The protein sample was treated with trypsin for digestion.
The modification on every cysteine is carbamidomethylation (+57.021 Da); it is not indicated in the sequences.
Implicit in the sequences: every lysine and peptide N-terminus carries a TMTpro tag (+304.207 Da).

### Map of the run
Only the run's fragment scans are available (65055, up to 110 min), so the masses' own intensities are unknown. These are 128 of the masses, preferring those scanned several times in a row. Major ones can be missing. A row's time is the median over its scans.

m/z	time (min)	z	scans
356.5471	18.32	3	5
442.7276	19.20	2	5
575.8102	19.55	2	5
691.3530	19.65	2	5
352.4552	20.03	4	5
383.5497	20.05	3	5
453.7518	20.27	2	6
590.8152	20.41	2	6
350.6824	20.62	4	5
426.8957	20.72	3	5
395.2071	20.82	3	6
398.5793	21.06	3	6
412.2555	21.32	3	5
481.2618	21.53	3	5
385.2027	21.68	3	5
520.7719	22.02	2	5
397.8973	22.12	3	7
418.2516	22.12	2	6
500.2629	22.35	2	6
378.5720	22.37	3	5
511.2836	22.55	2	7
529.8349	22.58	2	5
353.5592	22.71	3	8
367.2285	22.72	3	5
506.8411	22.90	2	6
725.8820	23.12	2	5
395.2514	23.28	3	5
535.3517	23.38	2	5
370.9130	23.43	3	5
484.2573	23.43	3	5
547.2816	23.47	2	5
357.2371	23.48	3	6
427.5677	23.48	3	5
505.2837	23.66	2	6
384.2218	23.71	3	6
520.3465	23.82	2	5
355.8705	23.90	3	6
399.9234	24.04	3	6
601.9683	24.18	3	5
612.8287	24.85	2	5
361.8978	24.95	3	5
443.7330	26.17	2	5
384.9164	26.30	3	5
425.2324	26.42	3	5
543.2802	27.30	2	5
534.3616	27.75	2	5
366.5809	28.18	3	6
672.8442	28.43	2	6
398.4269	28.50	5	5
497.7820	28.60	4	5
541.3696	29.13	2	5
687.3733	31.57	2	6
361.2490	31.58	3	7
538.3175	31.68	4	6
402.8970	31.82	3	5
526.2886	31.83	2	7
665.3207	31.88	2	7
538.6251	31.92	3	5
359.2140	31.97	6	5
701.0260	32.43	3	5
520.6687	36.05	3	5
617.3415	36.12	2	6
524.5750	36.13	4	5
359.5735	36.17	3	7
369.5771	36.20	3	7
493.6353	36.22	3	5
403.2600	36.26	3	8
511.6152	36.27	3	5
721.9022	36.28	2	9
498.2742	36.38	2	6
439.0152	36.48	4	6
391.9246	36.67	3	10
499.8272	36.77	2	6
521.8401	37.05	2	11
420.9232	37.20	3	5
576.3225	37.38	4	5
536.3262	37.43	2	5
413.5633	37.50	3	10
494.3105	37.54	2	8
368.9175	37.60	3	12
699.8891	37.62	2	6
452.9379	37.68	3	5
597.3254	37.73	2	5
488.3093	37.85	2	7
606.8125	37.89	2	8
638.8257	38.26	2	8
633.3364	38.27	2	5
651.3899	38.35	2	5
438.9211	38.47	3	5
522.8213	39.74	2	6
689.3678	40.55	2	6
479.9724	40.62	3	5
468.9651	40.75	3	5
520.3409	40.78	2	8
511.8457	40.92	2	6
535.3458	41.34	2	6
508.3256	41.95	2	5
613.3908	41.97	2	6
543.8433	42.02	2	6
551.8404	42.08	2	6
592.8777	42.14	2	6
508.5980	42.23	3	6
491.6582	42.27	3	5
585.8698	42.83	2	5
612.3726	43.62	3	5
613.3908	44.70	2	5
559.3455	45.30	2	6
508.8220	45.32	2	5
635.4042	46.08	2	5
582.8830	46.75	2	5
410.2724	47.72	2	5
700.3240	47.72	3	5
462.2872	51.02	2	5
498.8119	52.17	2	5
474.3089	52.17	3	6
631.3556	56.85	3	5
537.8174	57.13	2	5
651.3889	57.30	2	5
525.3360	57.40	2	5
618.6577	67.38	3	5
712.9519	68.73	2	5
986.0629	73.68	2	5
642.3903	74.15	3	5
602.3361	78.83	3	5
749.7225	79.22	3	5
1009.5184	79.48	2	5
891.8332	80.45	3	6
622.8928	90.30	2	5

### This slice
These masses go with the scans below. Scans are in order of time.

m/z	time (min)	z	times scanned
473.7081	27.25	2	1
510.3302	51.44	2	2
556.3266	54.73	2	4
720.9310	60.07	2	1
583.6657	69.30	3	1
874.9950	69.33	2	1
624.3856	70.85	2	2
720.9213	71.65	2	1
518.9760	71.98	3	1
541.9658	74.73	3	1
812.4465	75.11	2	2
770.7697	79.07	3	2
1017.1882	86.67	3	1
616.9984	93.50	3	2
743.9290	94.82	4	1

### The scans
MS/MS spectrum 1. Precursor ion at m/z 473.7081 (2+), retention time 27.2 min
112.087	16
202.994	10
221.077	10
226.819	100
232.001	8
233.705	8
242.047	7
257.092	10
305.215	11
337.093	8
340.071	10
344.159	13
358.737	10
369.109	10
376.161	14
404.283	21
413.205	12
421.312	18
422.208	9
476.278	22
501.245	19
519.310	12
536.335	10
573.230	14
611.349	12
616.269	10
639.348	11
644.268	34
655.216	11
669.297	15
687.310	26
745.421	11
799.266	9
Peak identities: nothing assigned
First choice: no peptide assigned

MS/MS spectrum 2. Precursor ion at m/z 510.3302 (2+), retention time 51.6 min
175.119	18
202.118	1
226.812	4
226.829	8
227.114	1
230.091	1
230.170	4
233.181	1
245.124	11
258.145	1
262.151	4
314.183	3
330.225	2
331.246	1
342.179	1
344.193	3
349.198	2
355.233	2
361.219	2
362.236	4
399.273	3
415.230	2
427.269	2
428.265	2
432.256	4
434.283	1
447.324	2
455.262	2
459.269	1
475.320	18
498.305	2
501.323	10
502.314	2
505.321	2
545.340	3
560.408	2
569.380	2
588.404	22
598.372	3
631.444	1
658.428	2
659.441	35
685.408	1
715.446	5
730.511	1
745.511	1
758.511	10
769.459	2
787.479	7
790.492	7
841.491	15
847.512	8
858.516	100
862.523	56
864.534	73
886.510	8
Peak identities: b4 at 659.441; b3 at 588.404; y1 at 175.119; b2 at 475.320; y2-NH3 at 245.124; b5 at 758.511; p-H2O^2+ at 501.323; b1 at 362.236; y2 at 262.151; y4 at 432.256; y3-NH3 at 344.193; y5 at 545.340; y3 at 361.219; a3 at 560.408; y6 at 658.428; a2 at 447.324; y4-NH3 at 415.230; a5 at 730.511; a4 at 631.444; internal-AVS at 258.145
First choice: GIIAVSR 99%

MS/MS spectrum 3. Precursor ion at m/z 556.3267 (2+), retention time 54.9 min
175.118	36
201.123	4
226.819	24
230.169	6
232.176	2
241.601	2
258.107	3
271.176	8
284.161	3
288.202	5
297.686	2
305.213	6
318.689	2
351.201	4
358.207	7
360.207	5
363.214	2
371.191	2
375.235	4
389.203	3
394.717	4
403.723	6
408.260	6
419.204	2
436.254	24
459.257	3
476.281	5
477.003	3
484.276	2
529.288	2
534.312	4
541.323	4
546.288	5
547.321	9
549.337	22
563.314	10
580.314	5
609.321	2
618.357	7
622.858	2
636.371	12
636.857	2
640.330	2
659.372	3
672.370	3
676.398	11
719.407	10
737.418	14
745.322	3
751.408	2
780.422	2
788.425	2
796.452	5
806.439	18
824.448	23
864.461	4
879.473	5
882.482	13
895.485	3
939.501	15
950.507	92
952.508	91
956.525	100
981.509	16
Peak identities: y1 at 175.118; b1 at 436.254; b5 at 824.448; b2 at 549.337; b5-H2O at 806.439; b4 at 737.418; b3 at 636.371; y6 at 676.398; y5 at 563.314; b4-H2O at 719.407; p-H2O^2+ at 547.321; y2-NH3 at 271.176; b3-H2O at 618.357; y3-NH3 at 358.207; a1 at 408.260; intact tag at 305.213; y2 at 288.202; y4 at 476.281; a5 at 796.452; y5-NH3 at 546.288; y3 at 375.235; y4-NH3 at 459.257; y6-NH3 at 659.372; internal-ISTS at 389.203
First choice: MISTSLR 99%

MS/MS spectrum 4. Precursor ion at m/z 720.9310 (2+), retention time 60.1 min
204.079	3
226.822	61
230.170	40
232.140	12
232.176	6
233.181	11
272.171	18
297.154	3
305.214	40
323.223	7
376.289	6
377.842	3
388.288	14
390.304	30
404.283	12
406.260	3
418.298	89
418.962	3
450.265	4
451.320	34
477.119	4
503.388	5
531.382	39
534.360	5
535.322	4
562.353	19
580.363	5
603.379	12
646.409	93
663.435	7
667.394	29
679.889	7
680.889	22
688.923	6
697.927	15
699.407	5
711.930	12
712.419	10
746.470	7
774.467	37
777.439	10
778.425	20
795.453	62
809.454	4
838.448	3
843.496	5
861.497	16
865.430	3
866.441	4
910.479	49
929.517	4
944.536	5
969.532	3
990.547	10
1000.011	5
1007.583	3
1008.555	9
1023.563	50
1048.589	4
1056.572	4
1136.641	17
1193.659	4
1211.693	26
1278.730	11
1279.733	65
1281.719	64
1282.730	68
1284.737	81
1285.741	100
Peak identities: b3 at 646.409; b1 at 418.298; y4 at 795.453; y6 at 1023.563; y5 at 910.479; intact tag at 305.214; b2 at 531.382; b4 at 774.467; y1 at 451.320; a1 at 390.304; y3 at 667.394; y4-NH3 at 778.425; y2-H2O at 562.353; b5 at 861.497; p-H2O^2+ at 711.930; y4-H2O at 777.439; p-NH3^2+ at 712.419; b6 at 990.547; a4 at 746.470; b5-H2O at 843.496; a2 at 503.388; y2 at 580.363
First choice: IIDQSEK 70%

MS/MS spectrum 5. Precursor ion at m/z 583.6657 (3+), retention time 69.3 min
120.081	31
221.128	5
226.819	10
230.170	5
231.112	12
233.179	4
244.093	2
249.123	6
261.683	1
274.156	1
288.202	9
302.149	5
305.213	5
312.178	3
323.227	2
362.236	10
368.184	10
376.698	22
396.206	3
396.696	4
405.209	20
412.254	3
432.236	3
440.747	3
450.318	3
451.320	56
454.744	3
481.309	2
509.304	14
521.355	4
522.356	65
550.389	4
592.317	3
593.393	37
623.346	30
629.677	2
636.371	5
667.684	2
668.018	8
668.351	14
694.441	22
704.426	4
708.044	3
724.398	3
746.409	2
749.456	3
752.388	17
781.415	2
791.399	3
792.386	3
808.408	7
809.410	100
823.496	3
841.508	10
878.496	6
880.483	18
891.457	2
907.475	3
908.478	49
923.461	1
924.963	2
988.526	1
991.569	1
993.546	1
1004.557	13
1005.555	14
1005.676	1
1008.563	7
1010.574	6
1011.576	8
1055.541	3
Peak identities: b5 at 809.410; y2 at 522.356; y1 at 451.320; b6 at 908.478; y3 at 593.393; imm. F at 120.081; b3 at 623.346; y4 at 694.441; a6 at 880.483; b4 at 752.388; b2 at 509.304; internal-FT-H2O at 231.112; b1 at 362.236; y5 at 841.508; internal-FT at 249.123; internal-FT-CO at 221.128; intact tag at 305.213; b5-NH3 at 792.386; b7 at 1055.541; y5-H2O at 823.496; b5-H2O at 791.399; a4 at 724.398; y5-H2O^2+ at 412.254; a5 at 781.415; a2 at 481.309; b6-NH3 at 891.457; internal-NE at 244.093; y2^2+ at 261.683
First choice: GFNEGVFTAAK 99%

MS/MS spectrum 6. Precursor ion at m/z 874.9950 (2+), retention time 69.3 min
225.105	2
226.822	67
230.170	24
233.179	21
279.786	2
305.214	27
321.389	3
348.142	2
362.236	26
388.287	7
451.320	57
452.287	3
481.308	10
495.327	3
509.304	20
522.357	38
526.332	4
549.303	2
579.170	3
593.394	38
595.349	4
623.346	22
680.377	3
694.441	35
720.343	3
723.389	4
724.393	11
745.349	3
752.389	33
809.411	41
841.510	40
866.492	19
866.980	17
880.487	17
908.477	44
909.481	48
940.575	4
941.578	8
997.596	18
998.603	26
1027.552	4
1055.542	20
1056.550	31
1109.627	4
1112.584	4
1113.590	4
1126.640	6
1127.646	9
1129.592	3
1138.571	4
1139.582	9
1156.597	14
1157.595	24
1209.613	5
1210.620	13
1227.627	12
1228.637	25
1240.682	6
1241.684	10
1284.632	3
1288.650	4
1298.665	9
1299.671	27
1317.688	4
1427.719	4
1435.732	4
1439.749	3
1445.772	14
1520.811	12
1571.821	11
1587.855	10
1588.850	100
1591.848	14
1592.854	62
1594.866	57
Same neutral mass as scan 5, at another charge and at about the same time. Shared peaks include that scan's b5, b6, b7, y1, y2, y3, y4 and y5.
Peak identities: y1 at 451.320; b6 isotope at 909.481; b6 at 908.477; b5 at 809.411; y5 at 841.510; y2 at 522.357; y3 at 593.394; y4 at 694.441; b4 at 752.389; intact tag at 305.214; b1 at 362.236; b3 at 623.346; b7 at 1055.542; b2 at 509.304; y7 at 997.596; a6 at 880.487; b8 at 1156.597; b9 at 1227.627; a4 at 724.393; a2 at 481.308; b10 at 1298.665; y8 at 1126.640; y9 at 1240.682; b9-H2O at 1209.613; a7 at 1027.552; a3 at 595.349; y6 at 940.575
First choice: GFNEGVFTAAK 99%

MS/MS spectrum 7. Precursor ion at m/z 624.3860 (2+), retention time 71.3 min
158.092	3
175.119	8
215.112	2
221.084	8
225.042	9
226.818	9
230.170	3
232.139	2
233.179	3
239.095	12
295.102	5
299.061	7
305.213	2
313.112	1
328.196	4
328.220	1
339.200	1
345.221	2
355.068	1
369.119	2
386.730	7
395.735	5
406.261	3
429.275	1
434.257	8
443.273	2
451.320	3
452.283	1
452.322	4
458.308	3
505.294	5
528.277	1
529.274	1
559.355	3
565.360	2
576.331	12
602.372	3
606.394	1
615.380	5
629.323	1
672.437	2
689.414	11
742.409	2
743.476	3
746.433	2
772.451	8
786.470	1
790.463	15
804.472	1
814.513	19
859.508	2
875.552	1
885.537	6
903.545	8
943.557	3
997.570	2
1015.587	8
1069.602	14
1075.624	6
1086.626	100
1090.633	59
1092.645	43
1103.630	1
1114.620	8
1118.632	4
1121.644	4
Peak identities: y8 at 814.513; b5 at 790.463; b3 at 576.331; b4 at 689.414; b1 at 434.257; y1 at 175.119; b5-H2O at 772.451; b6 at 903.545; b6-H2O at 885.537; p-H2O^2+ at 615.380; b2 at 505.294; y3-NH3 at 328.196; a1 at 406.261; y1-NH3 at 158.092; y7 at 743.476; y4 at 458.308; y5 at 559.355; y2-NH3 at 215.112; intact tag at 305.213; y6 at 672.437; y3 at 345.221; y2 at 232.139; internal-LTL at 328.220; a6 at 875.552
First choice: EAALTLLGR 99%

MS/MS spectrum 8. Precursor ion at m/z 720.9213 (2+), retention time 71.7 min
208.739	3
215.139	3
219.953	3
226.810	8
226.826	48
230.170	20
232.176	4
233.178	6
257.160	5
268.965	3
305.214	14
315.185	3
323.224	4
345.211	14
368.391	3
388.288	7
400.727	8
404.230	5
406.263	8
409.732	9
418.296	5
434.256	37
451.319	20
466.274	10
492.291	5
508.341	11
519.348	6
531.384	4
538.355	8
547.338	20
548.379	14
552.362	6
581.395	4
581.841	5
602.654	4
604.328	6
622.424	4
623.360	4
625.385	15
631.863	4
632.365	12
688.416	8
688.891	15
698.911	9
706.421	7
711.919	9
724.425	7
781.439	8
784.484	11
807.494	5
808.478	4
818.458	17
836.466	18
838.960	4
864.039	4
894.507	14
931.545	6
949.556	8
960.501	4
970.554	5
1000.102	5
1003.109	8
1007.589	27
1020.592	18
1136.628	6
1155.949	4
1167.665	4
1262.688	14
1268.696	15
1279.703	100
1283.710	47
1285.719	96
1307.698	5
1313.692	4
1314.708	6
Peak identities: b1 at 434.256; y9 at 1007.589; b2 at 547.338; b5 at 836.466; b7 at 1020.592; b5-H2O at 818.458; y8 at 894.507; intact tag at 305.214; p-H2O^2+ at 711.919; b6 at 949.556; y6-H2O at 688.416; a1 at 406.263; y6 at 706.421; b6-H2O at 931.545; a2 at 519.348; y4 at 492.291; y3-NH3 at 404.230; y2-NH3 at 257.160; b8 at 1167.665; a5 at 808.478
First choice: EISTTIAFVR 99%

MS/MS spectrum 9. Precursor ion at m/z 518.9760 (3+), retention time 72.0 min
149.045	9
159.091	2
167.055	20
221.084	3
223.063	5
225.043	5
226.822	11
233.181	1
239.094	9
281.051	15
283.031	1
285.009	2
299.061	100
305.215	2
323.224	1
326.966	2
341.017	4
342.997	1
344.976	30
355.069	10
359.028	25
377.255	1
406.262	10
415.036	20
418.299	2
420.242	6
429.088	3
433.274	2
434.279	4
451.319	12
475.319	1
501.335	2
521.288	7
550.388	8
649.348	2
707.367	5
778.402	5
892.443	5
Peak identities: y1 at 451.319; y2 at 550.388; b2 at 521.288; b4 at 778.402; b3 at 707.367; b5 at 892.443; intact tag at 305.215; imm. W at 159.091
First choice: SEWANLVK 90%

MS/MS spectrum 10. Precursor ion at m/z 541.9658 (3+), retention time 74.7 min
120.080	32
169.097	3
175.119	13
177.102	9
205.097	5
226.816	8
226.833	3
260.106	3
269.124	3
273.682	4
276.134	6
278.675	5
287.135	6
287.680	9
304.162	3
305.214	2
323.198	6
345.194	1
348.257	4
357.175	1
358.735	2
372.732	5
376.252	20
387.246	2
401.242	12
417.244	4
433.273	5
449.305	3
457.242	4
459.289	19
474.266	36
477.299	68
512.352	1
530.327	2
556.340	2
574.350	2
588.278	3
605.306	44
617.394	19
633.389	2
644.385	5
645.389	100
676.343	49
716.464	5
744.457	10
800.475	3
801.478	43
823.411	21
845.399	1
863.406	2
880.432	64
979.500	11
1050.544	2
Peak identities: b4 at 645.389; b2 at 477.299; y8 at 880.432; y6 at 676.343; y5 at 605.306; b6 at 801.478; y4 at 474.266; imm. F at 120.080; y7 at 823.411; b1 at 376.252; a4 at 617.394; b2-H2O at 459.289; y1 at 175.119; y9 at 979.500; b5 at 744.457; internal-GF-CO at 177.102; y2-NH3 at 287.135; internal-GFA at 276.134; internal-GF at 205.097; a5 at 716.464; a1 at 348.257; y3 at 417.244; y4-NH3 at 457.242; y5-NH3 at 588.278; internal-PA at 169.097; a2 at 449.305; internal-AMG at 260.106; y2 at 304.162; y10 at 1050.544; b3-H2O at 556.340; intact tag at 305.214; b3 at 574.350; y8-NH3 at 863.406
First choice: ATPAVGFAMGLER 99%

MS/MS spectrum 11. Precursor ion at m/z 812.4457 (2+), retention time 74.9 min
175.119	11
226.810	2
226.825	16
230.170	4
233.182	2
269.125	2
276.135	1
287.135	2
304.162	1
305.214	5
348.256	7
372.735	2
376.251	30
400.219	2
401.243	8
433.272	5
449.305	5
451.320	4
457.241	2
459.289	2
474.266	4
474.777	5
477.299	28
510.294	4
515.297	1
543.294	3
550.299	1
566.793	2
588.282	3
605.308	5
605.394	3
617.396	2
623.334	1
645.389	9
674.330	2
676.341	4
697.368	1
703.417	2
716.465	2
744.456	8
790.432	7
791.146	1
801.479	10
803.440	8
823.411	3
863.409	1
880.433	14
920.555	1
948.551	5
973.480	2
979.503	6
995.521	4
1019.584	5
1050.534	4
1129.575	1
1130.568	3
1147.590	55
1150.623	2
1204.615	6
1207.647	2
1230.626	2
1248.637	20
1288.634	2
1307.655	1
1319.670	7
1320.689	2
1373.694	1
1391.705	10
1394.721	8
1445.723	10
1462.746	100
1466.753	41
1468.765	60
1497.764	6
Same neutral mass as scan 10, in a different charge state and at about the same time. Recurring here: that scan's y2, y4, y5, y6, y7, y8, y9 and y10.
Peak identities: y11 at 1147.590; b1 at 376.251; b2 at 477.299; y12 at 1248.637; y8 at 880.433; y1 at 175.119; b6 at 801.479; b4 at 645.389; b5 at 744.456; p-H2O^2+ at 803.440; a1 at 348.256; y9 at 979.503; b7 at 948.551; intact tag at 305.214; y5 at 605.308; a2 at 449.305; b8 at 1019.584; y4 at 474.266; y10 at 1050.534; y6 at 676.341; y11-NH3 at 1130.568; y7 at 823.411; y5-NH3 at 588.282; internal-PAVGFA at 543.294; y2-NH3 at 287.135; y4-NH3 at 457.241; b10 at 1207.647; b9 at 1150.623; a4 at 617.396; y12-H2O at 1230.626; b2-H2O at 459.289; y3-NH3 at 400.219; a5 at 716.465; y8-NH3 at 863.409; y2 at 304.162; a7 at 920.555; y11-H2O at 1129.575; internal-GFA at 276.135
First choice: ATPAVGFAMGLER 99%

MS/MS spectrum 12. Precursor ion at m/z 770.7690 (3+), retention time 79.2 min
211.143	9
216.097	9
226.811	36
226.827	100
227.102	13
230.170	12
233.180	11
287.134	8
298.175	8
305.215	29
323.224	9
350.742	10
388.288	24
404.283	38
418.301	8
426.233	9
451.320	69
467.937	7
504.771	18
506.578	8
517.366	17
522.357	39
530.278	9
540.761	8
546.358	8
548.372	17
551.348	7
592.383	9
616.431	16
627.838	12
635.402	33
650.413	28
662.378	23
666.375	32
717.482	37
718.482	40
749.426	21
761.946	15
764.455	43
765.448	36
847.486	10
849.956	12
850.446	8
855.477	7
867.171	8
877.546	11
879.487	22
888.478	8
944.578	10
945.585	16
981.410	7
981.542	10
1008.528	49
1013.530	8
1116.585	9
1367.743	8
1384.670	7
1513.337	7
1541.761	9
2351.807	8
Peak identities: y1 at 451.320; b6 at 1008.528; y4 at 764.455; y2 at 522.357; b1 at 404.283; b4 at 765.448; b3 at 666.375; intact tag at 305.215; y3 at 650.413; b5 at 879.487; y5 at 877.546; internal-PLSQ at 426.233; internal-PLS at 298.175; b2 at 551.348
First choice: VFDVNEPLSQINQAK 99%

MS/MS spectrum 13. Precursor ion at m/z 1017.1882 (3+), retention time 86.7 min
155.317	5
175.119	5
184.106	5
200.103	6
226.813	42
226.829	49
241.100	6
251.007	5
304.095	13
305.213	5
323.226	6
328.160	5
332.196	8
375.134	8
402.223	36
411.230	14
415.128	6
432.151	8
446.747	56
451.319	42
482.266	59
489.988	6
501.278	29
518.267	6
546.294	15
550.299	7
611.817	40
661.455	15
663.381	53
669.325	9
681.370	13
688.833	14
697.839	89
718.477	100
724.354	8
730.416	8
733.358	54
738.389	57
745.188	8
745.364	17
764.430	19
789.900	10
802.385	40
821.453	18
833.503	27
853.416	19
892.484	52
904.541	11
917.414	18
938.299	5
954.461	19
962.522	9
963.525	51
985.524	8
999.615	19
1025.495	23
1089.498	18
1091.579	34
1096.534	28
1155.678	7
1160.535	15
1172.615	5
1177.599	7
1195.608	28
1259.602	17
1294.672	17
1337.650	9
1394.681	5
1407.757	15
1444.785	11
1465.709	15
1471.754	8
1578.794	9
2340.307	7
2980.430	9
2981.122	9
Peak identities: y7-CH4SO at 738.389; b3 at 663.381; b6 at 892.484; b7 at 963.525; y7 at 802.385; b8 at 1091.579; y4 at 501.278; y12-CH4SO at 1195.608; y11-CH4SO at 1096.534; y10-CH4SO at 1025.495; y9-CH4SO at 954.461; y8-CH4SO at 853.416; b4 at 764.430; y10 at 1089.498; b5 at 821.453; y8 at 917.414; y12 at 1259.602; y13-CH4SO at 1294.672; y6 at 745.364; b12 at 1465.709; y11 at 1160.535; y14-CH4SO at 1407.757; y6-CH4SO at 681.370; internal-MDG at 304.095; b10 at 1337.650; b13 at 1578.794; y14 at 1471.754; internal-QMD at 375.134; b2 at 550.299; internal-GAA at 200.103; intact tag at 305.213; b11 at 1394.681; internal-GAAQ at 328.160; y1 at 175.119
First choice: NMITGAAQMDGAILVVAATDGPM(ox)PQTR 99%

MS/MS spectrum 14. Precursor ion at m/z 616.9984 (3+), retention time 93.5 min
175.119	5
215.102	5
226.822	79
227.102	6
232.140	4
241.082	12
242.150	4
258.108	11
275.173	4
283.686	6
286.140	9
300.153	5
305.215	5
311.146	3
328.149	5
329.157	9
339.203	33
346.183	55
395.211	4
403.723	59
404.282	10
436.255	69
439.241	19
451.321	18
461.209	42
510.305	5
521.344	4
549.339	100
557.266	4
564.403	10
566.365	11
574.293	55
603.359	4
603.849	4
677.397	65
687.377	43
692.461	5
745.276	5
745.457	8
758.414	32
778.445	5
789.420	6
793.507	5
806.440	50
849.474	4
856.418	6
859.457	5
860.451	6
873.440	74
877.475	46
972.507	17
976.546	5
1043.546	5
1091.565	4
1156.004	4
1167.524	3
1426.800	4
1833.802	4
Peak identities: b2 at 549.339; y8 at 873.440; b1 at 436.255; b3 at 677.397; y5 at 574.293; y3 at 346.183; b4 at 806.440; b5 at 877.475; y6 at 687.377; y4 at 461.209; y7 at 758.414; y9 at 972.507; internal-QE at 258.108; y3-NH3 at 329.157; internal-AVD at 286.140; b5-NH3 at 860.451; y8-NH3 at 856.418; b4-NH3 at 789.420; y1 at 175.119; intact tag at 305.215; a4 at 778.445; y10 at 1043.546; internal-VD at 215.102; b6 at 976.546; internal-EAV at 300.153; b5-H2O at 859.457; b7 at 1091.565; y5-NH3 at 557.266; internal-LQ at 242.150; a2 at 521.344; y2 at 232.140
First choice: MLQEAVDALLDNGR 99%

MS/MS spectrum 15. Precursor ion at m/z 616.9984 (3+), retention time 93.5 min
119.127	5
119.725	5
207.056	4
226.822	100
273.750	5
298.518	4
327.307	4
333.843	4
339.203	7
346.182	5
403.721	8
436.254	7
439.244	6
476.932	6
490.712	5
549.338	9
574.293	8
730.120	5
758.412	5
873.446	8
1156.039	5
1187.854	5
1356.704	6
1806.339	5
The same precursor as scan 14 and at about the same time. The peaks in common include scan 14's b1, b2, y3, y5, y7 and y8.
Peak identities: b2 at 549.338; y8 at 873.446; y5 at 574.293; b1 at 436.254; y3 at 346.182; y7 at 758.412
First choice: MLQEAVDALLDNGR 90%

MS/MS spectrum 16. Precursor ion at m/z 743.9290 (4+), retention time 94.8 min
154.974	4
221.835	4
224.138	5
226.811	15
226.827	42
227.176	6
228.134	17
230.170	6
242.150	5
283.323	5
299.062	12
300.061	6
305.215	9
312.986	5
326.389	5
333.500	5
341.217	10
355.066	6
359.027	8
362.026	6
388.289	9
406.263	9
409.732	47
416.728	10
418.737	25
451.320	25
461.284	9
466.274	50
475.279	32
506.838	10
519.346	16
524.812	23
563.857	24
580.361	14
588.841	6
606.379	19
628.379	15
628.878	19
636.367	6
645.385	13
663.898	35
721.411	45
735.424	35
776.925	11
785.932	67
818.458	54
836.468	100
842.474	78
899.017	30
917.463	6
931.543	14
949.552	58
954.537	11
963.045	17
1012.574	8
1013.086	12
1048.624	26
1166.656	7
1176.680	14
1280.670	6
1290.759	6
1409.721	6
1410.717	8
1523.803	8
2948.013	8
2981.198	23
Peak identities: b5 at 836.468; y9^2+ at 842.474; y8^2+ at 785.932; b6 at 949.552; b5-H2O at 818.458; y7^2+ at 721.411; y6^2+ at 663.898; b4 at 735.424; y10^2+ at 899.017; b7 at 1048.624; y1 at 451.320; y4^2+ at 563.857; y5^2+ isotope at 628.878; b3 at 606.379; internal-VQ at 228.134; y11^2+ at 963.045; b2 at 519.346; y5^2+ at 628.379; y2 at 580.361; b6-H2O at 931.543; b8 at 1176.680; y11-NH3^2+ at 954.537; y8-H2O^2+ at 776.925; y3^2+ at 506.838; internal-IVQ at 341.217; b1 at 406.263; intact tag at 305.215; y12^2+ at 1012.574; internal-LI at 227.176; internal-QL at 242.150
First choice: TLSETIVQLIEDAENKEK 99%

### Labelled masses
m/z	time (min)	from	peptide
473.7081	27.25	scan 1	unassigned
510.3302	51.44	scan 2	GIIAVSR
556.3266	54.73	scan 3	MISTSLR
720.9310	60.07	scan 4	IIDQSEK (uncertain)
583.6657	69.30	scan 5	GFNEGVFTAAK
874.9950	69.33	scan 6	GFNEGVFTAAK
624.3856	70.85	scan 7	EAALTLLGR
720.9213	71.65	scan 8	EISTTIAFVR
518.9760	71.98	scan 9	SEWANLVK
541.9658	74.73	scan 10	ATPAVGFAMGLER
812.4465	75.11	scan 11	ATPAVGFAMGLER
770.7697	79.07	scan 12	VFDVNEPLSQINQAK
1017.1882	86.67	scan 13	NMITGAAQMDGAILVVAATDGPM(ox)PQTR
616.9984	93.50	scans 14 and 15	MLQEAVDALLDNGR
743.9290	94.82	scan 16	TLSETIVQLIEDAENKEK